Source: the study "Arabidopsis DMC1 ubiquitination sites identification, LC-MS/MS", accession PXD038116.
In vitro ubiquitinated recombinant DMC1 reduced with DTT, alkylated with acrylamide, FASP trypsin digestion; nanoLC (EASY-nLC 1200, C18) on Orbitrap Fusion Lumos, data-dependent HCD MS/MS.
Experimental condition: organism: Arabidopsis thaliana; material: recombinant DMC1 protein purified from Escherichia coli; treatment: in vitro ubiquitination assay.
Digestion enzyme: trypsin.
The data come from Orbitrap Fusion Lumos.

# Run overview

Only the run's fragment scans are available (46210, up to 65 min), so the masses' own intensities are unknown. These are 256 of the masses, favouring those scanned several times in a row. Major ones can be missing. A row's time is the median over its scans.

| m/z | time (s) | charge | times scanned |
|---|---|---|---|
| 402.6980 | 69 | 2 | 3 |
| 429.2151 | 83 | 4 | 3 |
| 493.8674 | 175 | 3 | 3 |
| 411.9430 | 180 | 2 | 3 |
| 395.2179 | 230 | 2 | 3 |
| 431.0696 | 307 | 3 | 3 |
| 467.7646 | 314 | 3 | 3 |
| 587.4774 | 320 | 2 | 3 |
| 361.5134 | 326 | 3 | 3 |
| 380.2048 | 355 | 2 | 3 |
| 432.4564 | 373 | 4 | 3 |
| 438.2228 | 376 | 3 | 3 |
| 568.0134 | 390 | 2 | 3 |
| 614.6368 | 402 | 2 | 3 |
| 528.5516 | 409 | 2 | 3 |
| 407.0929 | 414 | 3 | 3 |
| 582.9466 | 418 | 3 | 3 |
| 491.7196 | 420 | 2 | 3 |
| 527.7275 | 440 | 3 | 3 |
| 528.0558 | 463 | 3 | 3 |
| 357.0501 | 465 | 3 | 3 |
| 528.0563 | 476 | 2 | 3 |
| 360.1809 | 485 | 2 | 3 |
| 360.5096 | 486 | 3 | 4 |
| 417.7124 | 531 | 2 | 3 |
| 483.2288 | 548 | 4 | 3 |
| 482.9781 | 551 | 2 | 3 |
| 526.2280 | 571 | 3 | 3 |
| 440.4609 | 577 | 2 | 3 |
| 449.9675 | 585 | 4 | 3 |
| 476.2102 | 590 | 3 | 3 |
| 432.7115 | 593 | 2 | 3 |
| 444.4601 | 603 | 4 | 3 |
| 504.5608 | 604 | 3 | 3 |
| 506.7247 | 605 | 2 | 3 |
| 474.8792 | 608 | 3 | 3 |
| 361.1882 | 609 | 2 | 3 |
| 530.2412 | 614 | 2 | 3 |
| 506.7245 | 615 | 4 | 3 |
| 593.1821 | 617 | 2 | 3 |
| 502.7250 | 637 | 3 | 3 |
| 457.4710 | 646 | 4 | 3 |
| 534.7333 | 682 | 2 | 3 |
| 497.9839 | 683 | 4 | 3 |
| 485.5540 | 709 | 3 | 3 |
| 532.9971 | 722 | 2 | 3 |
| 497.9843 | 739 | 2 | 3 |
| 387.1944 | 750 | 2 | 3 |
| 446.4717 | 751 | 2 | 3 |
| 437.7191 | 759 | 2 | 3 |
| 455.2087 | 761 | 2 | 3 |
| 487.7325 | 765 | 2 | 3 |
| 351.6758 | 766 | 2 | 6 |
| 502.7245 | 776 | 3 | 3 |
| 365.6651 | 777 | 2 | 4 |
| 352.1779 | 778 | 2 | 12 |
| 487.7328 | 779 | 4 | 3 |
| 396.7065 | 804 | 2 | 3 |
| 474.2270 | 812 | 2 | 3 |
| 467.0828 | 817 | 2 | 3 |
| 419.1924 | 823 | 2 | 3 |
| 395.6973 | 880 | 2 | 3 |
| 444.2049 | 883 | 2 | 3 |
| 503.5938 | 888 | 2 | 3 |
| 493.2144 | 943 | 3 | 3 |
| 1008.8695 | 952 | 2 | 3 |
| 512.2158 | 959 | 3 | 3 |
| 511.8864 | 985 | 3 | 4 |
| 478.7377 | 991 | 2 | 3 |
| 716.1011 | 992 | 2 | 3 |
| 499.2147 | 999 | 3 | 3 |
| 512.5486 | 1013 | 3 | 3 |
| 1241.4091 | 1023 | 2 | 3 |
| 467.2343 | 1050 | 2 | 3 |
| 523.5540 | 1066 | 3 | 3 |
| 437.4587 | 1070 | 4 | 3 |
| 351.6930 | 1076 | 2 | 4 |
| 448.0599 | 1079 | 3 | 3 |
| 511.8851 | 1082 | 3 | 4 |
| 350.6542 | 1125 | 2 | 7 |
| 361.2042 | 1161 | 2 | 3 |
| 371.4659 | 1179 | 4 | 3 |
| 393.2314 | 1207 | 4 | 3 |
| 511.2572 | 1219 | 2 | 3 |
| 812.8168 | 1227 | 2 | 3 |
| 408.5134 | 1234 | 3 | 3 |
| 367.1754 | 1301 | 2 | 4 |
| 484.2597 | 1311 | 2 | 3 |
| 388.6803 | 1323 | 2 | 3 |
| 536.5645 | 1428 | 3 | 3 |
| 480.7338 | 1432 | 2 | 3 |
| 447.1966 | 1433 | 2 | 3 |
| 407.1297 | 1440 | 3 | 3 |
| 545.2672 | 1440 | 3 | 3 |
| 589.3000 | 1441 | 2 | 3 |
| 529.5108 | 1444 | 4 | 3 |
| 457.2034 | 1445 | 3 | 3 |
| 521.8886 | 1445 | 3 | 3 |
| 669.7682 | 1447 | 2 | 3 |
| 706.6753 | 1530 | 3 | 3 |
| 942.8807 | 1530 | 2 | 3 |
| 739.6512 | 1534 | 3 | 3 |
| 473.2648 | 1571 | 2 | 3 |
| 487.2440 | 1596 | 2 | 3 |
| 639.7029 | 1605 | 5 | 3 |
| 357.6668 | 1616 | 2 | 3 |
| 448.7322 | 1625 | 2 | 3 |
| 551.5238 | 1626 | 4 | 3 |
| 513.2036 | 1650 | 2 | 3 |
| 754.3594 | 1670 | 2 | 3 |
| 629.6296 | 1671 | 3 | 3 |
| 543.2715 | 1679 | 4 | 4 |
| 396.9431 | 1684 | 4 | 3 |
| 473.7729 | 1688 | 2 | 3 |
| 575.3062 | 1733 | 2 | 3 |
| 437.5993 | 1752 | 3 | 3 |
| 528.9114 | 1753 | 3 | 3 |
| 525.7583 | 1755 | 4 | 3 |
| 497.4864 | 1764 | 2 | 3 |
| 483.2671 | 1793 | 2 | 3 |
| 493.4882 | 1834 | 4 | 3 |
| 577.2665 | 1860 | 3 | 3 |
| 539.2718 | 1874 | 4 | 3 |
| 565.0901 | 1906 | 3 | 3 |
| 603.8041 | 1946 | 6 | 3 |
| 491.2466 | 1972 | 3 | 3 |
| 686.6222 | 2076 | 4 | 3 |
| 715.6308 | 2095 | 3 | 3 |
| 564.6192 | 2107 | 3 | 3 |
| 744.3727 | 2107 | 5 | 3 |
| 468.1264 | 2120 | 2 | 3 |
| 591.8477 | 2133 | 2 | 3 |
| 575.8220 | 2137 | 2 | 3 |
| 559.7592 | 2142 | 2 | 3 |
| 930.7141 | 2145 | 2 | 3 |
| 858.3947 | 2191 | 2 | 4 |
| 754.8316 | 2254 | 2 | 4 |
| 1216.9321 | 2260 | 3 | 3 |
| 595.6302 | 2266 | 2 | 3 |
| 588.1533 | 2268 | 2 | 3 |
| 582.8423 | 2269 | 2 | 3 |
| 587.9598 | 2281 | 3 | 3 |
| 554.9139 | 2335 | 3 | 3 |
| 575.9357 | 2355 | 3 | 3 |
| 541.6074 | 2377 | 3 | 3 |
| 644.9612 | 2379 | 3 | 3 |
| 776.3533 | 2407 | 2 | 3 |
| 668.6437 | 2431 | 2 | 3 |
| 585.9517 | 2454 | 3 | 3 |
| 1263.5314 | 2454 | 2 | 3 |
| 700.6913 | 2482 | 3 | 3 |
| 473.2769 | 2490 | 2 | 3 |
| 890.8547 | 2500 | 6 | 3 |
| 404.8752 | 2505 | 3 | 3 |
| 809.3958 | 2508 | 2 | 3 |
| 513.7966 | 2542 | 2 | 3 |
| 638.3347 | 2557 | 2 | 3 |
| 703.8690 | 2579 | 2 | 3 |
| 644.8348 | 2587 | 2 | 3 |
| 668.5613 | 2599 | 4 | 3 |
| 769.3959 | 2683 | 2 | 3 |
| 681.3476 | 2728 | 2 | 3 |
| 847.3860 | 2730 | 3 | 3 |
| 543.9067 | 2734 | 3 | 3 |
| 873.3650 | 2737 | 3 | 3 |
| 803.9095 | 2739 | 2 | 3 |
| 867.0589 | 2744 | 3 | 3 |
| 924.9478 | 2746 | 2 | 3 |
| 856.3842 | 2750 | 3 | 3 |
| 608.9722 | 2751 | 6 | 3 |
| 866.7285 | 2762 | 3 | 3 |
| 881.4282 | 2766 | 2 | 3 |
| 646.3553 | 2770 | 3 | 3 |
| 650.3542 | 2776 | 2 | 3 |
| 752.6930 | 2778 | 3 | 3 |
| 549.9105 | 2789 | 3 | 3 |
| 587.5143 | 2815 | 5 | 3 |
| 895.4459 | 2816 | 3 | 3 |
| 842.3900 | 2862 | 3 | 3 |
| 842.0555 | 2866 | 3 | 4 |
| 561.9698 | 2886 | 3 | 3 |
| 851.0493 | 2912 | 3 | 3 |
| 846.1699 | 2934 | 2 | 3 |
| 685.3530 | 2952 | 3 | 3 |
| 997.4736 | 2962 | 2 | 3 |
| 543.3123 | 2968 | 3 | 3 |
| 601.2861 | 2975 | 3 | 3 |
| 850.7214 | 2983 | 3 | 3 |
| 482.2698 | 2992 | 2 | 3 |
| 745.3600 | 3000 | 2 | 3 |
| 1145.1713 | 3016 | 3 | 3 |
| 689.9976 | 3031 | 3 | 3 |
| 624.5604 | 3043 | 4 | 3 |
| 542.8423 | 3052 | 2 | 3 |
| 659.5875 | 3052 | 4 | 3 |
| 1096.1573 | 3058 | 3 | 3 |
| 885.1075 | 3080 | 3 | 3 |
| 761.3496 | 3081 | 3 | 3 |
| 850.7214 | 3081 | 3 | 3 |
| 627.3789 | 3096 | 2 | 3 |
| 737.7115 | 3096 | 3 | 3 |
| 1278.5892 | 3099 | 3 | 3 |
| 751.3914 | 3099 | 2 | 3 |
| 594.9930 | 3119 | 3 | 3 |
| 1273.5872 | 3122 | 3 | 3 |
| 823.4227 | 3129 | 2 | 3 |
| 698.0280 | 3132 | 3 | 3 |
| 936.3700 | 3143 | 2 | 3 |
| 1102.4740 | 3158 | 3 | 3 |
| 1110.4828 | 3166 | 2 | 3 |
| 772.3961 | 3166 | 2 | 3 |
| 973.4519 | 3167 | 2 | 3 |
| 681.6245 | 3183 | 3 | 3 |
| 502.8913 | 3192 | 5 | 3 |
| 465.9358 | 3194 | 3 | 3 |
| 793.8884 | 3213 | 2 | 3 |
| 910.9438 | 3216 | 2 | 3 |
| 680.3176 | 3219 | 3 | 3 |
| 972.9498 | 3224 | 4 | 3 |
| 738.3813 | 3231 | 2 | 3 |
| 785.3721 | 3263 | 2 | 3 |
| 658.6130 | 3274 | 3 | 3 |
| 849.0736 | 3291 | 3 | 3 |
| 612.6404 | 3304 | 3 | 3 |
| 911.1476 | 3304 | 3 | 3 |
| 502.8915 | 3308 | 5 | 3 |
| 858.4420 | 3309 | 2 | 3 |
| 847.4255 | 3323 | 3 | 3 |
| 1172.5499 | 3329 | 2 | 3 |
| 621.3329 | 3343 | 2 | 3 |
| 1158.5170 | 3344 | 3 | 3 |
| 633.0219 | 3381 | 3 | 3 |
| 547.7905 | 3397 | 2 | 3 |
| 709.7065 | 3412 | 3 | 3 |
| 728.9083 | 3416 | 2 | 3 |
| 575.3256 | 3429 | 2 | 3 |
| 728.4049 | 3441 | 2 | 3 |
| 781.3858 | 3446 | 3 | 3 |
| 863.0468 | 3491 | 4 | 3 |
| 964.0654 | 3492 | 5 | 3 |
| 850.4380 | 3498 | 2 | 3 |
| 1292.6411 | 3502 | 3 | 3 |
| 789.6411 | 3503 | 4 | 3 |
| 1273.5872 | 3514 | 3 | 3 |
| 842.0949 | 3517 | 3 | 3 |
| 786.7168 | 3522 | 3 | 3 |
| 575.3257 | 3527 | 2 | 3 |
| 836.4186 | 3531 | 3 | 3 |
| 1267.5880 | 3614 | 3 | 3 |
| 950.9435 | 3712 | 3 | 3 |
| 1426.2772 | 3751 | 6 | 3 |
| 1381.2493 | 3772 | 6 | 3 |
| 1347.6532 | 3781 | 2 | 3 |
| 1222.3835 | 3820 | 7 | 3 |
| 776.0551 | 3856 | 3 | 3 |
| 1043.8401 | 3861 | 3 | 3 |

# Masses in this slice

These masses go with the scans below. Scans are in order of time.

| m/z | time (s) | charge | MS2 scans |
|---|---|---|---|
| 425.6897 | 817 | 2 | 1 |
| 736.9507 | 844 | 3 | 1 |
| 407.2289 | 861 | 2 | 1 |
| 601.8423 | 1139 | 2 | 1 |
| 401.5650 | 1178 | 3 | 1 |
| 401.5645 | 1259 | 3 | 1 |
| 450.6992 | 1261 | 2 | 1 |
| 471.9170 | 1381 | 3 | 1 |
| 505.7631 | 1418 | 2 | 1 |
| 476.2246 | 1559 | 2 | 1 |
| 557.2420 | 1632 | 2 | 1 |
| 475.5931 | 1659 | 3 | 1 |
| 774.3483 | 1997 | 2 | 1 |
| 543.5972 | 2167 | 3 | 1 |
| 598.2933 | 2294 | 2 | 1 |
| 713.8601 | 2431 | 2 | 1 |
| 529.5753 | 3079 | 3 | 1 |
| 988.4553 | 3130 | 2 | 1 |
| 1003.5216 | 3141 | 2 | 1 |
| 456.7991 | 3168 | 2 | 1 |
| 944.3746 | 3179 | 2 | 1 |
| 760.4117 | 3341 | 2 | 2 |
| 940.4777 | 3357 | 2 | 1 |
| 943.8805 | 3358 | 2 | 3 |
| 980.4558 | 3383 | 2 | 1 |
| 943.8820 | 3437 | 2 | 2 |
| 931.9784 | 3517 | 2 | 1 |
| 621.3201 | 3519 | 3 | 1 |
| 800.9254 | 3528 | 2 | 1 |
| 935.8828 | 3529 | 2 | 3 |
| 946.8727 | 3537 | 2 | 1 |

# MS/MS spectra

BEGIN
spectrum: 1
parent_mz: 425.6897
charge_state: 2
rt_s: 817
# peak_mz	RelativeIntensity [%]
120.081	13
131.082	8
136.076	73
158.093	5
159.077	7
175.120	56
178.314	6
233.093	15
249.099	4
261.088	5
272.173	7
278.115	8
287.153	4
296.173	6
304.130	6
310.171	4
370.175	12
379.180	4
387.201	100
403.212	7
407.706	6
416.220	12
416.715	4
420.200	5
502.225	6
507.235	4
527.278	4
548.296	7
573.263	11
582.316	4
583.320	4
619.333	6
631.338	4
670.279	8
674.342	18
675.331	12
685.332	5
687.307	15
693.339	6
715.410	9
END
Call: YNADPDR
Probability: 0.99
Peak annotations:
m/z 136.076: imm. Y
m/z 158.093: y1-NH3
m/z 175.120: y1
m/z 261.088: b2-NH3
m/z 278.115: b2
m/z 370.175: y3-NH3
m/z 387.201: y3
m/z 502.225: y4
m/z 573.263: y5
m/z 670.279: y6-NH3
m/z 687.307: y6

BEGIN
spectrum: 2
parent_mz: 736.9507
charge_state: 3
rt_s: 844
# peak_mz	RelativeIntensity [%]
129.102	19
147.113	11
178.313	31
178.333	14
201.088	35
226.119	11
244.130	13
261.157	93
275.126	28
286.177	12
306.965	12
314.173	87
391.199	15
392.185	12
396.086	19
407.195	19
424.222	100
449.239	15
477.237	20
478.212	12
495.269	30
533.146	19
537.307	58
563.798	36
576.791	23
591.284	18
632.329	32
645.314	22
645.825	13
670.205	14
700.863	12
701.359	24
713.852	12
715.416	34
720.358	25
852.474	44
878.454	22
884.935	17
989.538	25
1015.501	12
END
Call: not identified

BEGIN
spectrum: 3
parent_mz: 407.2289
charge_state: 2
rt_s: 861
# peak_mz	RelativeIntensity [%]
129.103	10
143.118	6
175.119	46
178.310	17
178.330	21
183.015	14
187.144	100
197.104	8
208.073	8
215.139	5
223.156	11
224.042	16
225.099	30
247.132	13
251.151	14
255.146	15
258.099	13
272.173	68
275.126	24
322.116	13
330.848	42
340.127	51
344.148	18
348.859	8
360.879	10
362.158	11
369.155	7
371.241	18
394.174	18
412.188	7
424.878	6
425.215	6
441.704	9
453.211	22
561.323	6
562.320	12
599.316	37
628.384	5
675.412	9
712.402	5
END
Call: not identified

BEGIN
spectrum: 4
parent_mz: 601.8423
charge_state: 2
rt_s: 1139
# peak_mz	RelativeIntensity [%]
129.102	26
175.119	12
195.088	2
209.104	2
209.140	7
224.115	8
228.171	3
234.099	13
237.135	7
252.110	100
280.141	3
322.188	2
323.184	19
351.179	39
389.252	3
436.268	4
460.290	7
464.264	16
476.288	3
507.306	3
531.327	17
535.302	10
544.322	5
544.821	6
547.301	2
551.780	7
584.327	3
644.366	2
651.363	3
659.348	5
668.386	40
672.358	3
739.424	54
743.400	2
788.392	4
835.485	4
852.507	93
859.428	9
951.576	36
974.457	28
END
Call: GGHVLAHAATIR
Probability: 0.99
Peak annotations:
m/z 175.119: y1
m/z 195.088: int. GH
m/z 209.104: int. AH
m/z 209.140: int. HV-CO
m/z 224.115: a3
m/z 234.099: b3-H2O
m/z 237.135: int. HV
m/z 252.110: b3
m/z 280.141: int. AHA
m/z 322.188: int. LAH
m/z 323.184: a4
m/z 351.179: b4
m/z 389.252: y3
m/z 436.268: a5
m/z 460.290: y4
m/z 464.264: b5
m/z 476.288: y9++
m/z 507.306: a6
m/z 531.327: y5
m/z 535.302: b6
m/z 544.821: y10++
m/z 644.366: a7
m/z 651.363: y6-NH3
m/z 668.386: y6
m/z 672.358: b7
m/z 739.424: y7
m/z 743.400: b8
m/z 835.485: y8-NH3
m/z 852.507: y8
m/z 951.576: y9

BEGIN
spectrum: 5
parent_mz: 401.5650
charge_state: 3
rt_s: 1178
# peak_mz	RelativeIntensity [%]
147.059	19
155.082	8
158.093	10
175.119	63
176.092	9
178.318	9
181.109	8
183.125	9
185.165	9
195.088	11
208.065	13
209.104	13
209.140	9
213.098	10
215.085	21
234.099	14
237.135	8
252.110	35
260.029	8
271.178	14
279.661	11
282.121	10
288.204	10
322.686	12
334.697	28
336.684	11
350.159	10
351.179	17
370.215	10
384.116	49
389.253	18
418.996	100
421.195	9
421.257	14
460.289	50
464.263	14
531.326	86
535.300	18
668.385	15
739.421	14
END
Same neutral mass as scan 4, at another charge. Recurring here: that scan's b5, b6, y1, y3, y4, y5, y6 and y7.
Call: GGHVLAHAATIR
Probability: 0.99
Peak annotations:
m/z 158.093: y1-NH3
m/z 175.119: y1
m/z 176.092: b4++
m/z 181.109: int. AH-CO
m/z 195.088: int. GH
m/z 209.104: int. AH
m/z 209.140: int. HV-CO
m/z 234.099: b3-H2O
m/z 237.135: int. HV
m/z 252.110: b3
m/z 271.178: y2-NH3
m/z 288.204: y2
m/z 334.697: y6++
m/z 336.684: b7++
m/z 351.179: b4
m/z 370.215: y7++
m/z 389.253: y3
m/z 421.257: int. HVLA
m/z 460.289: y4
m/z 464.263: b5
m/z 531.326: y5
m/z 535.300: b6
m/z 668.385: y6
m/z 739.421: y7

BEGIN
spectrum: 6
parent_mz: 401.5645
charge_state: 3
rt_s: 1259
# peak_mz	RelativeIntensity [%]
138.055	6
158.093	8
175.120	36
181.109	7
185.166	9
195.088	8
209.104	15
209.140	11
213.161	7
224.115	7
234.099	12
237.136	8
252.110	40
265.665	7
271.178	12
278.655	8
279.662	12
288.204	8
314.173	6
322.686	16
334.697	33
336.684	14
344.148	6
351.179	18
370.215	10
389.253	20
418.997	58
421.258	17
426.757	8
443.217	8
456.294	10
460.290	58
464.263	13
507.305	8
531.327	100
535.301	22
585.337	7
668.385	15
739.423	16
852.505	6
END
The same precursor as scan 5. The peaks in common include scan 5's y2, y3, y4, y5, y6, y6++, y7 and y7++.
Call: GGHVLAHAATIR
Probability: 0.99
Peak annotations:
m/z 158.093: y1-NH3
m/z 175.120: y1
m/z 181.109: int. AH-CO
m/z 185.166: int. VL-CO
m/z 195.088: int. GH
m/z 209.104: int. AH
m/z 209.140: int. HV-CO
m/z 213.161: int. VL
m/z 224.115: a3
m/z 234.099: b3-H2O
m/z 237.136: int. HV
m/z 252.110: b3
m/z 271.178: y2-NH3
m/z 288.204: y2
m/z 334.697: y6++
m/z 336.684: b7++
m/z 351.179: b4
m/z 370.215: y7++
m/z 389.253: y3
m/z 421.258: int. HVLA
m/z 426.757: y8++
m/z 460.290: y4
m/z 464.263: b5
m/z 507.305: a6
m/z 531.327: y5
m/z 535.301: b6
m/z 668.385: y6
m/z 739.423: y7
m/z 852.505: y8

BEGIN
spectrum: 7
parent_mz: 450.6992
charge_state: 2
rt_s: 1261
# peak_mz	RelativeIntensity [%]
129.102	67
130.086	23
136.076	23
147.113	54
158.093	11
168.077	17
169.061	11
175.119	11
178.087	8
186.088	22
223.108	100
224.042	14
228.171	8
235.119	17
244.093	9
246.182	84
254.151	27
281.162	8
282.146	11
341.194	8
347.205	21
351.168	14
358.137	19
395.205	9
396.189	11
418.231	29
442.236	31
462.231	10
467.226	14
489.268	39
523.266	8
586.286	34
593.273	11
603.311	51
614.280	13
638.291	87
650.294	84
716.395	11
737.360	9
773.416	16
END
Call: SYGMDTAR
Probability: 0.99
Peak annotations:
m/z 136.076: imm. Y
m/z 158.093: y1-NH3
m/z 175.119: y1
m/z 223.108: a2
m/z 347.205: y3
m/z 462.231: y4
m/z 593.273: y5
m/z 650.294: y6

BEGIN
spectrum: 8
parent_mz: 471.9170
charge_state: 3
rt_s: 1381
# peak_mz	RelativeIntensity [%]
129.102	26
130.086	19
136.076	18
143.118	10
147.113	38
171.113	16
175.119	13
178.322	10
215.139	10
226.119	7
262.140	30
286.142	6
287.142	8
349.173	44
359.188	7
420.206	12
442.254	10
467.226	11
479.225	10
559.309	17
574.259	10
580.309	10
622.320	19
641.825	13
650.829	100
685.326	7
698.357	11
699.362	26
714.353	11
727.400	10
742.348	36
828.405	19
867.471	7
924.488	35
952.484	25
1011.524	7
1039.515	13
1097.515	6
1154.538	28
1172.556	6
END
Call: IGGTSDRPAPISDK
Probability: 0.99
Peak annotations:
m/z 129.102: y1-H2O
m/z 130.086: y1-NH3
m/z 143.118: a2
m/z 147.113: y1
m/z 171.113: b2
m/z 262.140: y2
m/z 349.173: y3
m/z 442.254: y8++
m/z 559.309: y5
m/z 622.320: y12++
m/z 641.825: y13-H2O++
m/z 650.829: y13++
m/z 727.400: y7
m/z 924.488: a10
m/z 952.484: b10

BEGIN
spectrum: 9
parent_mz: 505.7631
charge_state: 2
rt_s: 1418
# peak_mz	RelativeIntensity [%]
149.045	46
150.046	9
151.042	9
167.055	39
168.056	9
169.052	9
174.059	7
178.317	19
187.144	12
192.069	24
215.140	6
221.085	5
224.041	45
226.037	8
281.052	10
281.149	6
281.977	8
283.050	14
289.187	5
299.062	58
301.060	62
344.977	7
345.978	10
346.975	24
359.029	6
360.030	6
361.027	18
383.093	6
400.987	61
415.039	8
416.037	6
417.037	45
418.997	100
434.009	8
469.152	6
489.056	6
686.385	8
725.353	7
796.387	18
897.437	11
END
Call: ITADSYAAAK
Probability: 0.75
Next best: other (0.25)
Peak annotations:
m/z 187.144: a2
m/z 215.140: b2
m/z 289.187: y3
m/z 725.353: y7
m/z 796.387: y8
m/z 897.437: y9

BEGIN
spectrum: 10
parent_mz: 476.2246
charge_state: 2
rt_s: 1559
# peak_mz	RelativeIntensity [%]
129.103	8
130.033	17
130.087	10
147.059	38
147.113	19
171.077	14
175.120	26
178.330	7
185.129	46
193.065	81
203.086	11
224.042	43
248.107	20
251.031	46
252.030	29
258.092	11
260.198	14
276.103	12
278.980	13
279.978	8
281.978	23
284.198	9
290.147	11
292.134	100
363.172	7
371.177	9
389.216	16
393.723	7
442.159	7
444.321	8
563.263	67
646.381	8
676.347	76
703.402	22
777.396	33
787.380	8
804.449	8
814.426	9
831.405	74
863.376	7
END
Call: C(+71.04)TLC(+71.04)VDR
Probability: 0.99
Peak annotations:
m/z 147.059: a1
m/z 175.120: y1
m/z 248.107: a2
m/z 258.092: b2-H2O
m/z 276.103: b2
m/z 290.147: y2
m/z 371.177: b3-H2O
m/z 389.216: y3
m/z 563.263: y4
m/z 676.347: y5
m/z 777.396: y6

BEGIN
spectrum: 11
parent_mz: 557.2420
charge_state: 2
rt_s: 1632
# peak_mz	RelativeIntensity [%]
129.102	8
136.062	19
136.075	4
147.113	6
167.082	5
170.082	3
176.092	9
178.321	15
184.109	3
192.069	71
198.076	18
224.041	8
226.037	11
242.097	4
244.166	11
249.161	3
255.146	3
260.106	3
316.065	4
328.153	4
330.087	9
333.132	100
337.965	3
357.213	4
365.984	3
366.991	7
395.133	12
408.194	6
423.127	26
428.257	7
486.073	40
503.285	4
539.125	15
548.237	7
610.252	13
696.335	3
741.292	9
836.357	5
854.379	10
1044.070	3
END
Call: QMLMSDSC(+71.04)K
Probability: 0.90
Peak annotations:
m/z 129.102: y1-H2O
m/z 147.113: y1
m/z 242.097: b2-H2O
m/z 260.106: b2
m/z 408.194: y3
m/z 548.237: precursor-H2O++
m/z 610.252: y5
m/z 741.292: y6
m/z 836.357: y7-H2O
m/z 854.379: y7

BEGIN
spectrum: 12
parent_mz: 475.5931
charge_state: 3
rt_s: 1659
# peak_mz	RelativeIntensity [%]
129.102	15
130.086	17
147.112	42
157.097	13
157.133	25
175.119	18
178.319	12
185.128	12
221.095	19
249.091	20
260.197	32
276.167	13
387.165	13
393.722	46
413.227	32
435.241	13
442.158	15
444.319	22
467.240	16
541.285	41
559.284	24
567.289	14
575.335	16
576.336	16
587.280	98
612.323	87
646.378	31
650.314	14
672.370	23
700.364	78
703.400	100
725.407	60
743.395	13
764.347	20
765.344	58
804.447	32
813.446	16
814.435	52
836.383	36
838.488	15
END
Call: RDDSLLLAQHTR
Probability: 0.50
Next best: RDDSILLAQHTR (0.50)
Mass alone cannot separate the I and L versions.
Peak annotations for the first candidate:
m/z 175.119: y1
m/z 276.167: y2
m/z 387.165: b3
m/z 413.227: y3
m/z 541.285: y4
m/z 559.284: a5
m/z 587.280: b5
m/z 612.323: y5
m/z 672.370: a6
m/z 700.364: b6
m/z 725.407: y6
m/z 813.446: b7
m/z 838.488: y7

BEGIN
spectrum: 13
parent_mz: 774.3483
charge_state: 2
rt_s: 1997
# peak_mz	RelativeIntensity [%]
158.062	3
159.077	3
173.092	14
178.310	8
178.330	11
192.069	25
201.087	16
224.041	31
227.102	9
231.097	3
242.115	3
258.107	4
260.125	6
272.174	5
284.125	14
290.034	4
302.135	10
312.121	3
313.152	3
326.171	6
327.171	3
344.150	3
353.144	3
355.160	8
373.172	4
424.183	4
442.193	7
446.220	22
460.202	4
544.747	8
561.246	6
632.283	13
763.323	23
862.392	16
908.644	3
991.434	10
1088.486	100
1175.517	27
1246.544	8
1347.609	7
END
Call: AETASPEVMADC(+71.04)PR
Probability: 0.99
Peak annotations:
m/z 159.077: int. AS
m/z 173.092: a2
m/z 201.087: b2
m/z 227.102: int. PE
m/z 231.097: int. ET
m/z 242.115: int. TAS-H2O
m/z 260.125: int. TAS
m/z 272.174: y2
m/z 284.125: b3-H2O
m/z 302.135: b3
m/z 326.171: int. PEV
m/z 355.160: b4-H2O
m/z 373.172: b4
m/z 442.193: b5-H2O
m/z 446.220: y3
m/z 460.202: b5
m/z 544.747: y9++
m/z 561.246: y4
m/z 632.283: y5
m/z 763.323: y6
m/z 862.392: y7
m/z 991.434: y8
m/z 1088.486: y9
m/z 1175.517: y10
m/z 1347.609: y12

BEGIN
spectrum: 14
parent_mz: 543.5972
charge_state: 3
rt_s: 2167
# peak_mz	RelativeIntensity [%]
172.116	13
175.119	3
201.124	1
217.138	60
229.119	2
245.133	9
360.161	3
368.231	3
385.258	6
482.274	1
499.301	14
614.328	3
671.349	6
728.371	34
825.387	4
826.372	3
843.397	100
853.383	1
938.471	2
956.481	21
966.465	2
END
Call: M(+15.99)VERSSFSAETNVR
Probability: 0.25
Next best: ENC(+71.04)IFLDNPHQAR isolated at M+1 (0.15); other (0.60)
The fragments do not clearly separate these candidates.
Peak annotations for the first candidate:
m/z 175.119: y1
m/z 671.349: y6-H2O
m/z 825.387: a7
m/z 853.383: b7

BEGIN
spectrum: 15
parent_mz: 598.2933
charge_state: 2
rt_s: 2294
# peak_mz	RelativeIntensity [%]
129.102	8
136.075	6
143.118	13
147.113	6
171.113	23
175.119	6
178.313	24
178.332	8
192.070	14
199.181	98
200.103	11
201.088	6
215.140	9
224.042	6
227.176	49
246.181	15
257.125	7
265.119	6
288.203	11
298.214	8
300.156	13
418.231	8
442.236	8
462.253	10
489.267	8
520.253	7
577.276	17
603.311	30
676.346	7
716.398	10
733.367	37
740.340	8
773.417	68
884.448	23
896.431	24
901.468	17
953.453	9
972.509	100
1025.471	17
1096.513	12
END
Call: VAEYGVDC(+71.04)LR
Probability: 0.99
Peak annotations:
m/z 136.075: imm. Y
m/z 143.118: a2
m/z 171.113: b2
m/z 175.119: y1
m/z 288.203: y2
m/z 300.156: b3
m/z 462.253: y3
m/z 577.276: y4
m/z 676.346: y5
m/z 733.367: y6
m/z 896.431: y7
m/z 1025.471: y8
m/z 1096.513: y9

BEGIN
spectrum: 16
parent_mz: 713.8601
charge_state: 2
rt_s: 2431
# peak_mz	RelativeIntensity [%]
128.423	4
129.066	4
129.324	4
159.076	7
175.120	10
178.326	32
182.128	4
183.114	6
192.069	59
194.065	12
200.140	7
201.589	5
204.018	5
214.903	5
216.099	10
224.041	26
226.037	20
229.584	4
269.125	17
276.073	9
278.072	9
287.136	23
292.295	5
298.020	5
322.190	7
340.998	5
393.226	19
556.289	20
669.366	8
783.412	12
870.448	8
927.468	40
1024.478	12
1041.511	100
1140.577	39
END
Call: ASQVNGSNIYAFR
Probability: 0.99
Peak annotations:
m/z 159.076: b2
m/z 175.120: y1
m/z 216.099: int. SQ
m/z 269.125: b3-H2O
m/z 287.136: b3
m/z 322.190: y2
m/z 393.226: y3
m/z 556.289: y4
m/z 669.366: y5
m/z 783.412: y6
m/z 870.448: y7
m/z 927.468: y8
m/z 1024.478: y9-NH3
m/z 1041.511: y9
m/z 1140.577: y10

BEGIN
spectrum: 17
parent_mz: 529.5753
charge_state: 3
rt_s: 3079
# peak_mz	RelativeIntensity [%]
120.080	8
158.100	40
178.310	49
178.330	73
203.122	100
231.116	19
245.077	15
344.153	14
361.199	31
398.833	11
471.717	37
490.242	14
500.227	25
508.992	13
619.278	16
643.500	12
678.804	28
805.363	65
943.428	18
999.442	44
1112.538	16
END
Call: MVDELGHWEEWR
Probability: 0.99
Peak annotations:
m/z 203.122: a2
m/z 231.116: b2
m/z 245.077: int. DE
m/z 361.199: y2
m/z 471.717: y6++
m/z 490.242: y3
m/z 500.227: y7++
m/z 619.278: y4
m/z 678.804: y10++
m/z 805.363: y5
m/z 999.442: y7
m/z 1112.538: y8

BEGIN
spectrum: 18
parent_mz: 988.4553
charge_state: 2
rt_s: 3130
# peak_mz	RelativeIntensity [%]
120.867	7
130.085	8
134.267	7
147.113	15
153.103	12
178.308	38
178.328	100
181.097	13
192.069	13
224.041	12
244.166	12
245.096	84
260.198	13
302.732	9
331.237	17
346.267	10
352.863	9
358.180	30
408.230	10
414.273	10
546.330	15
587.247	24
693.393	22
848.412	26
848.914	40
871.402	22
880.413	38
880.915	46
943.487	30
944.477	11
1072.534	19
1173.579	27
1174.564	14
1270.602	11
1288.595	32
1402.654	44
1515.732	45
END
Call: SEPM(+15.99)LNDTESYFNTAIK
Probability: 0.99
Peak annotations:
m/z 130.085: y1-NH3
m/z 147.113: y1
m/z 245.096: int. PM(+15.99)
m/z 260.198: y2
m/z 331.237: y3
m/z 358.180: int. PM(+15.99)L
m/z 414.273: y4-H2O
m/z 546.330: y5
m/z 587.247: int. PM(+15.99)LND
m/z 693.393: y6
m/z 848.412: y15-CH4SO++
m/z 848.914: y15-CH4SO++ M+1
m/z 871.402: y15-H2O++
m/z 880.413: y15++
m/z 880.915: y15++ M+1
m/z 943.487: y8
m/z 1072.534: y9
m/z 1173.579: y10
m/z 1270.602: y11-H2O
m/z 1288.595: y11
m/z 1402.654: y12
m/z 1515.732: y13

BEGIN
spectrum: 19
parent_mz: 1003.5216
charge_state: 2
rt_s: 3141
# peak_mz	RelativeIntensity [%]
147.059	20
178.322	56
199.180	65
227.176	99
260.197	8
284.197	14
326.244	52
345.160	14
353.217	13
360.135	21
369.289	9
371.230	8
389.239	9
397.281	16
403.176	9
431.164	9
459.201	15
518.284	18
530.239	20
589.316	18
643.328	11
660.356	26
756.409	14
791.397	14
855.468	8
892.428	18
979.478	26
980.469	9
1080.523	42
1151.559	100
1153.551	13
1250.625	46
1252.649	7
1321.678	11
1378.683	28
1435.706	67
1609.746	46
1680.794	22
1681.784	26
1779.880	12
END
Call: IIVAC(+71.04)GGAVATSTMAAEEIK
Probability: 0.99
Peak annotations:
m/z 199.180: a2
m/z 227.176: b2
m/z 260.197: y2
m/z 284.197: int. IVA
m/z 326.244: b3
m/z 345.160: int. VAC(+71.04)
m/z 360.135: int. AC(+71.04)GG
m/z 371.230: y3-H2O
m/z 389.239: y3
m/z 397.281: b4
m/z 518.284: y4
m/z 589.316: y5
m/z 643.328: y6-NH3
m/z 660.356: y6
m/z 756.409: b8
m/z 791.397: y7
m/z 855.468: b9
m/z 979.478: y9
m/z 1080.523: y10
m/z 1151.559: y11
m/z 1250.625: y12
m/z 1321.678: y13
m/z 1378.683: y14
m/z 1435.706: y15
m/z 1609.746: y16
m/z 1680.794: y17
m/z 1681.784: y17 M+1
m/z 1779.880: y18

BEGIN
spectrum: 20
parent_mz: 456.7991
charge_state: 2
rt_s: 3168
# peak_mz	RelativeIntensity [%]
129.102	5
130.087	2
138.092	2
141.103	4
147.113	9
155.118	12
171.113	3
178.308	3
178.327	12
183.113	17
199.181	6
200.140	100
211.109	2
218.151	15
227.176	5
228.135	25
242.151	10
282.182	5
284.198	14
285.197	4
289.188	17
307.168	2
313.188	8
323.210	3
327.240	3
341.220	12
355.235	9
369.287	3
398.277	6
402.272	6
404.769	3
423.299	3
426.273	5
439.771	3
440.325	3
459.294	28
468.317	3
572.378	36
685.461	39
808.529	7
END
Call: NLLLGLAAK
Probability: 0.99
Peak annotations:
m/z 129.102: y1-H2O
m/z 130.087: y1-NH3
m/z 147.113: y1
m/z 171.113: int. LG
m/z 199.181: int. LL-CO
m/z 200.140: a2
m/z 211.109: b2-NH3
m/z 218.151: y2
m/z 227.176: int. LL
m/z 228.135: b2
m/z 242.151: int. GLA
m/z 284.198: int. LLG
m/z 289.188: y3
m/z 313.188: int. GLAA
m/z 323.210: b3-H2O
m/z 341.220: b3
m/z 355.235: int. LGLA
m/z 402.272: y4
m/z 459.294: y5
m/z 572.378: y6
m/z 685.461: y7

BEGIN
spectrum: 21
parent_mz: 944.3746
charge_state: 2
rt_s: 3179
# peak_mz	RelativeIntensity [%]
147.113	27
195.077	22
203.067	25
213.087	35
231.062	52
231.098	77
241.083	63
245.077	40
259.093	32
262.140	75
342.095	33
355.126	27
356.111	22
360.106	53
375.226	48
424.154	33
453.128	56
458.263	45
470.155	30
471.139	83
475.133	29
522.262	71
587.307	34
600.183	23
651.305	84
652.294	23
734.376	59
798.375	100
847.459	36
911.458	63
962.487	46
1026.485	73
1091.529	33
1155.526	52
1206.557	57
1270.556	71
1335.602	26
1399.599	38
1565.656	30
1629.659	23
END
Call: EEN(+0.98)DEDEDLFEM(+15.99)IDK
Probability: 0.60
Next best: EENDEDEDLFEM(+15.99)IDK isolated at M+1 (0.15); other (0.25)
The 1 Da shift has two readings: isotope or deamidation.
Peak annotations for the first candidate:
m/z 147.113: y1
m/z 203.067: int. N(+0.98)D-CO
m/z 231.062: int. N(+0.98)D
m/z 231.098: a2
m/z 241.083: b2-H2O
m/z 245.077: int. EN(+0.98)
m/z 259.093: b2
m/z 262.140: y2
m/z 342.095: int. EN(+0.98)D-H2O
m/z 356.111: b3-H2O
m/z 360.106: int. EN(+0.98)D
m/z 375.226: y3
m/z 424.154: int. FEM(+15.99)
m/z 458.263: y4-CH4SO
m/z 471.139: b4-H2O
m/z 475.133: int. N(+0.98)DED
m/z 522.262: y4
m/z 587.307: y5-CH4SO
m/z 600.183: b5-H2O
m/z 651.305: y5
m/z 734.376: y6-CH4SO
m/z 798.375: y6
m/z 847.459: y7-CH4SO
m/z 911.458: y7
m/z 962.487: y8-CH4SO
m/z 1026.485: y8
m/z 1091.529: y9-CH4SO
m/z 1155.526: y9
m/z 1206.557: y10-CH4SO
m/z 1270.556: y10
m/z 1335.602: y11-CH4SO
m/z 1399.599: y11
m/z 1565.656: y13-CH4SO
m/z 1629.659: y13

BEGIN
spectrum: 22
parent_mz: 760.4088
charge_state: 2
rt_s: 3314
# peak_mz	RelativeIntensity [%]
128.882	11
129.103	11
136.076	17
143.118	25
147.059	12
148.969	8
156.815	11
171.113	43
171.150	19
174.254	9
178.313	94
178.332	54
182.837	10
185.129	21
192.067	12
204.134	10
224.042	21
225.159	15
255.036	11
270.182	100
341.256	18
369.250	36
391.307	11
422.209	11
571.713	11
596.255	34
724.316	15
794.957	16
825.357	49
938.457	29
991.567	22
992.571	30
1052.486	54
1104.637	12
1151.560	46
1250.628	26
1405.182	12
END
Call: GIVVVNLTQC(+71.04)MSGK
Probability: 0.90
Peak annotations:
m/z 129.103: y1-H2O
m/z 143.118: a2
m/z 171.113: b2
m/z 204.134: y2
m/z 270.182: b3
m/z 341.256: a4
m/z 369.250: b4
m/z 422.209: y4
m/z 596.255: y5
m/z 724.316: y6
m/z 825.357: y7
m/z 938.457: y8
m/z 1052.486: y9
m/z 1151.560: y10
m/z 1250.628: y11

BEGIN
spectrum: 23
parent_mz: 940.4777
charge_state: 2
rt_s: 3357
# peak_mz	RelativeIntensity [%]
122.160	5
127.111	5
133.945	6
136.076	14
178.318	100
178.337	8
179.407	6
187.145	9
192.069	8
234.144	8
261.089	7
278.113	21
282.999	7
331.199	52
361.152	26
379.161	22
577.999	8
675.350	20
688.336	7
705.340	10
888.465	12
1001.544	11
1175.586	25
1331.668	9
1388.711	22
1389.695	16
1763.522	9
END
Call: YNTLGGVC(+71.04)LNVGC(+71.04)IPSK
Probability: 0.99
Peak annotations:
m/z 136.076: imm. Y
m/z 234.144: y2
m/z 261.089: b2-NH3
m/z 278.113: b2
m/z 331.199: y3
m/z 361.152: b3-H2O
m/z 379.161: b3
m/z 675.350: y6
m/z 688.336: b7-NH3
m/z 888.465: y8
m/z 1001.544: y9
m/z 1175.586: y10
m/z 1331.668: y12
m/z 1388.711: y13

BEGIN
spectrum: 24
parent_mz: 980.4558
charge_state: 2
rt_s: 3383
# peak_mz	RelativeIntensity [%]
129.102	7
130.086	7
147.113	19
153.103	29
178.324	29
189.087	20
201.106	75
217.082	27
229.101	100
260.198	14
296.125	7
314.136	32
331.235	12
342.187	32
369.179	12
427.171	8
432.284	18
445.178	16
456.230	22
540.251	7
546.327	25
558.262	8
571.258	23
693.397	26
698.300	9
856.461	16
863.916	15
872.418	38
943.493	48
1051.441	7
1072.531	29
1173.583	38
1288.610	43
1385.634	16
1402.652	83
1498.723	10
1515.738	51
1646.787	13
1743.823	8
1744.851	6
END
Compared with scan 18, the neutral mass is about 16.00 Da lighter. The peaks in common include scan 18's y5, y6, y8, y9, y10, y11, y12 and y13. Shifted by that mass, divided by the ion's charge: that scan's y15++ to 872.418.
Call: SEPMLNDTESYFNTAIK
Probability: 0.99
Peak annotations:
m/z 129.102: y1-H2O
m/z 130.086: y1-NH3
m/z 147.113: y1
m/z 189.087: a2
m/z 201.106: int. PM-CO
m/z 217.082: b2
m/z 229.101: int. PM
m/z 260.198: y2
m/z 296.125: b3-H2O
m/z 314.136: b3
m/z 331.235: y3
m/z 342.187: int. PML
m/z 432.284: y4
m/z 445.178: b4
m/z 456.230: int. PMLN
m/z 540.251: b5-H2O
m/z 546.327: y5
m/z 558.262: b5
m/z 571.258: int. PMLND
m/z 693.397: y6
m/z 856.461: y7
m/z 872.418: y15++
m/z 943.493: y8
m/z 1072.531: y9
m/z 1173.583: y10
m/z 1288.610: y11
m/z 1385.634: y12-NH3
m/z 1402.652: y12
m/z 1498.723: y13-NH3
m/z 1515.738: y13
m/z 1646.787: y14
m/z 1743.823: y15

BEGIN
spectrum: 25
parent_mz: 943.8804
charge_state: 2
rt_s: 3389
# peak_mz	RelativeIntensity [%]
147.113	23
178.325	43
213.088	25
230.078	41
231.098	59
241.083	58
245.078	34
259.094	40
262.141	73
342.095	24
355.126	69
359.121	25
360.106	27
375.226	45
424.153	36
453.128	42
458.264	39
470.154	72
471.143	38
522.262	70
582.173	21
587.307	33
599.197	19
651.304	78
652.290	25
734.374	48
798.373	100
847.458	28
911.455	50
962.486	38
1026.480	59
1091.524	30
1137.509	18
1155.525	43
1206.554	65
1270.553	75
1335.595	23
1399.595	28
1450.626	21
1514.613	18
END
Call: EENDEDEDLFEM(+15.99)IDK
Probability: 0.99
Peak annotations:
m/z 147.113: y1
m/z 230.078: int. ND
m/z 231.098: a2
m/z 241.083: b2-H2O
m/z 245.078: int. DE
m/z 259.094: b2
m/z 262.141: y2
m/z 342.095: int. DED-H2O
m/z 355.126: b3-H2O
m/z 359.121: int. END
m/z 360.106: int. DED
m/z 375.226: y3
m/z 424.153: int. FEM(+15.99)
m/z 458.264: y4-CH4SO
m/z 470.154: b4-H2O
m/z 471.143: b4-NH3
m/z 522.262: y4
m/z 587.307: y5-CH4SO
m/z 599.197: b5-H2O
m/z 651.304: y5
m/z 734.374: y6-CH4SO
m/z 798.373: y6
m/z 847.458: y7-CH4SO
m/z 911.455: y7
m/z 962.486: y8-CH4SO
m/z 1026.480: y8
m/z 1091.524: y9-CH4SO
m/z 1137.509: y9-H2O
m/z 1155.525: y9
m/z 1206.554: y10-CH4SO
m/z 1270.553: y10
m/z 1335.595: y11-CH4SO
m/z 1399.595: y11
m/z 1450.626: y12-CH4SO
m/z 1514.613: y12

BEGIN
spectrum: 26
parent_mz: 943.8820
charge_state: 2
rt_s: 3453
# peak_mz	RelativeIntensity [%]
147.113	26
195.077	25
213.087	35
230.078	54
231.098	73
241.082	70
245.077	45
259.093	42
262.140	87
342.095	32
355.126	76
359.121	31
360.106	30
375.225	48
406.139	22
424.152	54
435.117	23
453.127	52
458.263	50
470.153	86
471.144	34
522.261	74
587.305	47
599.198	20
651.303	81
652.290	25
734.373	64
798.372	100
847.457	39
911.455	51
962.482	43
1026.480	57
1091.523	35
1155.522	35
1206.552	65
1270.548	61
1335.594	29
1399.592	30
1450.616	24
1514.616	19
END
Same precursor as scan 25. Recurring here: scan 25's y5, y6, y7, y8, y9, y10, y11 and y12.
Call: EENDEDEDLFEM(+15.99)IDK
Probability: 0.99
Peak annotations:
m/z 147.113: y1
m/z 230.078: int. ND
m/z 231.098: a2
m/z 241.082: b2-H2O
m/z 245.077: int. DE
m/z 259.093: b2
m/z 262.140: y2
m/z 342.095: int. DED-H2O
m/z 355.126: b3-H2O
m/z 359.121: int. END
m/z 360.106: int. DED
m/z 375.225: y3
m/z 424.152: int. FEM(+15.99)
m/z 458.263: y4-CH4SO
m/z 470.153: b4-H2O
m/z 522.261: y4
m/z 587.305: y5-CH4SO
m/z 599.198: b5-H2O
m/z 651.303: y5
m/z 734.373: y6-CH4SO
m/z 798.372: y6
m/z 847.457: y7-CH4SO
m/z 911.455: y7
m/z 962.482: y8-CH4SO
m/z 1026.480: y8
m/z 1091.523: y9-CH4SO
m/z 1155.522: y9
m/z 1206.552: y10-CH4SO
m/z 1270.548: y10
m/z 1335.594: y11-CH4SO
m/z 1399.592: y11
m/z 1450.616: y12-CH4SO
m/z 1514.616: y12

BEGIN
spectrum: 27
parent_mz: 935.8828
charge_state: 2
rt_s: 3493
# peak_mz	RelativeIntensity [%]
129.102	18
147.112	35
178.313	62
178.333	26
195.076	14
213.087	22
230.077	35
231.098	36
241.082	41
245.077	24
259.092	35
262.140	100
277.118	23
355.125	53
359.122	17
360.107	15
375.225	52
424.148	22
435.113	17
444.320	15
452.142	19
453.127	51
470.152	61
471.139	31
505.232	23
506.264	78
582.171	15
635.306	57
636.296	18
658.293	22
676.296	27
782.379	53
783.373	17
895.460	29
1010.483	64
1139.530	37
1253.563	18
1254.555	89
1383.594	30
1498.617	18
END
Relative to scan 25, this peptide measures about 16.00 Da lighter. Recurring here: scan 25's b2, y1, y2 and y3. Shifted by that mass: scan 25's y4 to 506.264, y5 to 635.306, y6 to 782.379, y7 to 895.460, y8 to 1010.483.
Call: EENDEDEDLFEMIDK
Probability: 0.99
Peak annotations:
m/z 129.102: y1-H2O
m/z 147.112: y1
m/z 230.077: int. ND
m/z 231.098: a2
m/z 241.082: b2-H2O
m/z 245.077: int. DE
m/z 259.092: b2
m/z 262.140: y2
m/z 277.118: int. FE
m/z 355.125: b3-H2O
m/z 359.122: int. END
m/z 375.225: y3
m/z 470.152: b4-H2O
m/z 471.139: b4-NH3
m/z 505.232: int. EDLF
m/z 506.264: y4
m/z 635.306: y5
m/z 782.379: y6
m/z 895.460: y7
m/z 1010.483: y8
m/z 1139.530: y9
m/z 1254.555: y10
m/z 1383.594: y11
m/z 1498.617: y12

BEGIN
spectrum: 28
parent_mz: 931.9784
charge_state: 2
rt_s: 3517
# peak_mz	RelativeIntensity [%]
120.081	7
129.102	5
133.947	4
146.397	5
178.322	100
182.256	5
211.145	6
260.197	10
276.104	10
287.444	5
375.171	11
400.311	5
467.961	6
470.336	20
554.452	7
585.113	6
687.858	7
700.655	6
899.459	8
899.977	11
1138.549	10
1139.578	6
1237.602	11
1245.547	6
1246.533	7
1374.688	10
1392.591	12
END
Call: M(+15.99)QVLHVC(+71.04)SEMFPLLK isolated at M+1
Probability: 0.99
Peak annotations:
m/z 120.081: imm. F
m/z 129.102: y1-H2O
m/z 260.197: y2
m/z 276.104: b2
m/z 375.171: b3
m/z 470.336: y4
m/z 687.858: y11++
m/z 1138.549: y9
m/z 1245.547: b10
m/z 1374.688: y11
m/z 1392.591: b11

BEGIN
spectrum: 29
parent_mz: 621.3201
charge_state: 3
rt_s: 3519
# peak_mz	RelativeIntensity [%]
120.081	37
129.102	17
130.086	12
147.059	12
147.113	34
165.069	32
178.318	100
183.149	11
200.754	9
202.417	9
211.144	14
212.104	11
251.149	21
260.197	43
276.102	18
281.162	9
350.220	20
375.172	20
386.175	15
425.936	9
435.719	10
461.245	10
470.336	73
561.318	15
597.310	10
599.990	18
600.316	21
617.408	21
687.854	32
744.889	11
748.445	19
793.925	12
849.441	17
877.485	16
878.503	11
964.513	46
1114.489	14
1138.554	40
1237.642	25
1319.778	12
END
Call: M(+15.99)QVLHVC(+71.04)SEMFPLLK
Probability: 0.99
Peak annotations:
m/z 120.081: imm. F
m/z 129.102: y1-H2O
m/z 130.086: y1-NH3
m/z 147.113: y1
m/z 183.149: int. PL-CO
m/z 211.144: int. PL
m/z 212.104: b2-CH4SO
m/z 251.149: int. LH
m/z 260.197: y2
m/z 276.102: b2
m/z 350.220: int. VLH
m/z 375.172: b3
m/z 470.336: y4
m/z 561.318: b5-CH4SO
m/z 599.990: precursor-CH4SO+++
m/z 617.408: y5
m/z 687.854: y11++
m/z 748.445: y6
m/z 793.925: y13++
m/z 849.441: y14-NH3++
m/z 877.485: y7
m/z 964.513: y8
m/z 1114.489: b9
m/z 1138.554: y9
m/z 1237.642: y10

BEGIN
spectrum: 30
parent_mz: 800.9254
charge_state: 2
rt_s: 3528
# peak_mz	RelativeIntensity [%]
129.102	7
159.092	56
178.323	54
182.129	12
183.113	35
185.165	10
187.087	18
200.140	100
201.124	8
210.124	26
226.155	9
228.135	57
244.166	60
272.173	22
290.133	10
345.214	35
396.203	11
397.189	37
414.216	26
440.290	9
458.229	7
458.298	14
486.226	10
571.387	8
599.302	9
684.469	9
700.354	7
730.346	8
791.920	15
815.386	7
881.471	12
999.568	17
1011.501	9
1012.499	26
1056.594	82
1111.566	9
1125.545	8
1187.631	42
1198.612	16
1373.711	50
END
Call: QVWMGGEELILTPK
Probability: 0.99
Peak annotations:
m/z 129.102: y1-H2O
m/z 159.092: imm. W
m/z 200.140: a2
m/z 210.124: b2-H2O
m/z 226.155: y2-H2O
m/z 228.135: b2
m/z 244.166: y2
m/z 345.214: y3
m/z 396.203: b3-H2O
m/z 397.189: b3-NH3
m/z 414.216: b3
m/z 440.290: y4-H2O
m/z 458.298: y4
m/z 571.387: y5
m/z 684.469: y6
m/z 791.920: precursor-H2O++
m/z 999.568: y9
m/z 1056.594: y10
m/z 1125.545: b10-H2O
m/z 1187.631: y11
m/z 1373.711: y12

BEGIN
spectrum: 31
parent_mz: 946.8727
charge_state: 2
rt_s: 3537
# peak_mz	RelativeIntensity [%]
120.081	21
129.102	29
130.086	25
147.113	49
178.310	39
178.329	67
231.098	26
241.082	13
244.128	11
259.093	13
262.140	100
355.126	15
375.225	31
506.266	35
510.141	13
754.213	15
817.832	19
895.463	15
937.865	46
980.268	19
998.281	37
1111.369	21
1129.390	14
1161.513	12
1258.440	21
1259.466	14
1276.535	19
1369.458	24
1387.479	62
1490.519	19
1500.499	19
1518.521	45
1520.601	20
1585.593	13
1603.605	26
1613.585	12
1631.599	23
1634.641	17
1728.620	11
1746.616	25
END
Relative to scan 27, this peptide measures about 21.98 Da heavier. The peaks in common include that scan's b2, y1, y2, y3, y4 and y7. Moved by the same mass: scan 27's y10 to 1276.535, y12 to 1520.601.
Call: EENDEDEDLFEMIDK plus a sodium ion in place of a proton (+21.982 Da), site not determined
Probability: 0.90
Peak annotations:
m/z 120.081: imm. F
m/z 129.102: y1-H2O
m/z 130.086: y1-NH3
m/z 147.113: y1
m/z 231.098: a2
m/z 241.082: b2-H2O
m/z 244.128: y2-H2O
m/z 259.093: b2
m/z 262.140: y2
m/z 355.126: b3-H2O
m/z 375.225: y3
m/z 506.266: y4
m/z 754.213: b6
m/z 817.832: y13++
m/z 895.463: y7
m/z 937.865: precursor-H2O++
m/z 980.268: b8-H2O
m/z 998.281: b8
m/z 1111.369: b9
m/z 1258.440: b10
m/z 1276.535: y10
m/z 1369.458: b11-H2O
m/z 1387.479: b11
m/z 1490.519: a12
m/z 1500.499: b12-H2O
m/z 1518.521: b12
m/z 1520.601: y12
m/z 1603.605: a13
m/z 1613.585: b13-H2O
m/z 1631.599: b13
m/z 1634.641: y13
m/z 1728.620: b14-H2O
m/z 1746.616: b14

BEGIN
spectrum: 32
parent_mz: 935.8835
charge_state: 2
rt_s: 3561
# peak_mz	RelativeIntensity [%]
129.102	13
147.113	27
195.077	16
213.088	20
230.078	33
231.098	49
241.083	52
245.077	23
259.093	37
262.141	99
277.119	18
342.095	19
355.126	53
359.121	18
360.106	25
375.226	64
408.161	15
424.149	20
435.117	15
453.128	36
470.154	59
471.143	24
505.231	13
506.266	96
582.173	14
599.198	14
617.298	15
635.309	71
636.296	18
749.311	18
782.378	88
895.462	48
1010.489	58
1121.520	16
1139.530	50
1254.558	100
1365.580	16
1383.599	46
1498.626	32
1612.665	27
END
The same precursor as scan 27. Shared peaks include scan 27's y5, y6, y7, y8, y9, y10, y11 and y12.
Call: EENDEDEDLFEMIDK
Probability: 0.99
Peak annotations:
m/z 129.102: y1-H2O
m/z 147.113: y1
m/z 230.078: int. ND
m/z 231.098: a2
m/z 241.083: b2-H2O
m/z 245.077: int. DE
m/z 259.093: b2
m/z 262.141: y2
m/z 277.119: int. FE
m/z 342.095: int. DED-H2O
m/z 355.126: b3-H2O
m/z 359.121: int. END
m/z 360.106: int. DED
m/z 375.226: y3
m/z 408.161: int. FEM
m/z 470.154: b4-H2O
m/z 505.231: int. EDLF
m/z 506.266: y4
m/z 599.198: b5-H2O
m/z 617.298: y5-H2O
m/z 635.309: y5
m/z 782.378: y6
m/z 895.462: y7
m/z 1010.489: y8
m/z 1121.520: y9-H2O
m/z 1139.530: y9
m/z 1254.558: y10
m/z 1365.580: y11-H2O
m/z 1383.599: y11
m/z 1498.626: y12
m/z 1612.665: y13

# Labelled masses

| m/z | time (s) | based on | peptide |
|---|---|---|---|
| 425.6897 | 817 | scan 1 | YNADPDR |
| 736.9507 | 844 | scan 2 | unlabelled |
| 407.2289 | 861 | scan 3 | unlabelled |
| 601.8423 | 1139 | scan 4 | GGHVLAHAATIR |
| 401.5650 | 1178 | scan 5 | GGHVLAHAATIR |
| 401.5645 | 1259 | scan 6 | GGHVLAHAATIR |
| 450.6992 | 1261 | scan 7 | SYGMDTAR |
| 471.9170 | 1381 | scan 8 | IGGTSDRPAPISDK |
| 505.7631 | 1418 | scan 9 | ITADSYAAAK (uncertain) |
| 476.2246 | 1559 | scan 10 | C(+71.04)TLC(+71.04)VDR |
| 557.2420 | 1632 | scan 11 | QMLMSDSC(+71.04)K |
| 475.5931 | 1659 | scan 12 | RDDSLLLAQHTR (I or L uncertain) |
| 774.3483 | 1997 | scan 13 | AETASPEVMADC(+71.04)PR |
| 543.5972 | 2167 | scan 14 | M(+15.99)VERSSFSAETNVR (only a guess) |
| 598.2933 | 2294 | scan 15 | VAEYGVDC(+71.04)LR |
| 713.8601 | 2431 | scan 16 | ASQVNGSNIYAFR |
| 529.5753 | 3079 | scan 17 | MVDELGHWEEWR |
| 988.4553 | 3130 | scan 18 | SEPM(+15.99)LNDTESYFNTAIK |
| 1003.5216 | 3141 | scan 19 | IIVAC(+71.04)GGAVATSTMAAEEIK |
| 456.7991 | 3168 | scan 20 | NLLLGLAAK |
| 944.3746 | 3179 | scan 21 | EEN(+0.98)DEDEDLFEM(+15.99)IDK (uncertain) |
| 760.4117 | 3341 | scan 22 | GIVVVNLTQC(+71.04)MSGK |
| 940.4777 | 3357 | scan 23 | YNTLGGVC(+71.04)LNVGC(+71.04)IPSK |
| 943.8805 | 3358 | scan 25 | EENDEDEDLFEM(+15.99)IDK |
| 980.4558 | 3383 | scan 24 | SEPMLNDTESYFNTAIK |
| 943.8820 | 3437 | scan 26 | EENDEDEDLFEM(+15.99)IDK |
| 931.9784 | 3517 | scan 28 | M(+15.99)QVLHVC(+71.04)SEMFPLLK isolated at M+1 |
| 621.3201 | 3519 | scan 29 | M(+15.99)QVLHVC(+71.04)SEMFPLLK |
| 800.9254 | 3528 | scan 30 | QVWMGGEELILTPK |
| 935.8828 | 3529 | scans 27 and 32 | EENDEDEDLFEMIDK |
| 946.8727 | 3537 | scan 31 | EENDEDEDLFEMIDK and a sodium ion in place of a proton (+21.982 Da), position not fixed by the fragments |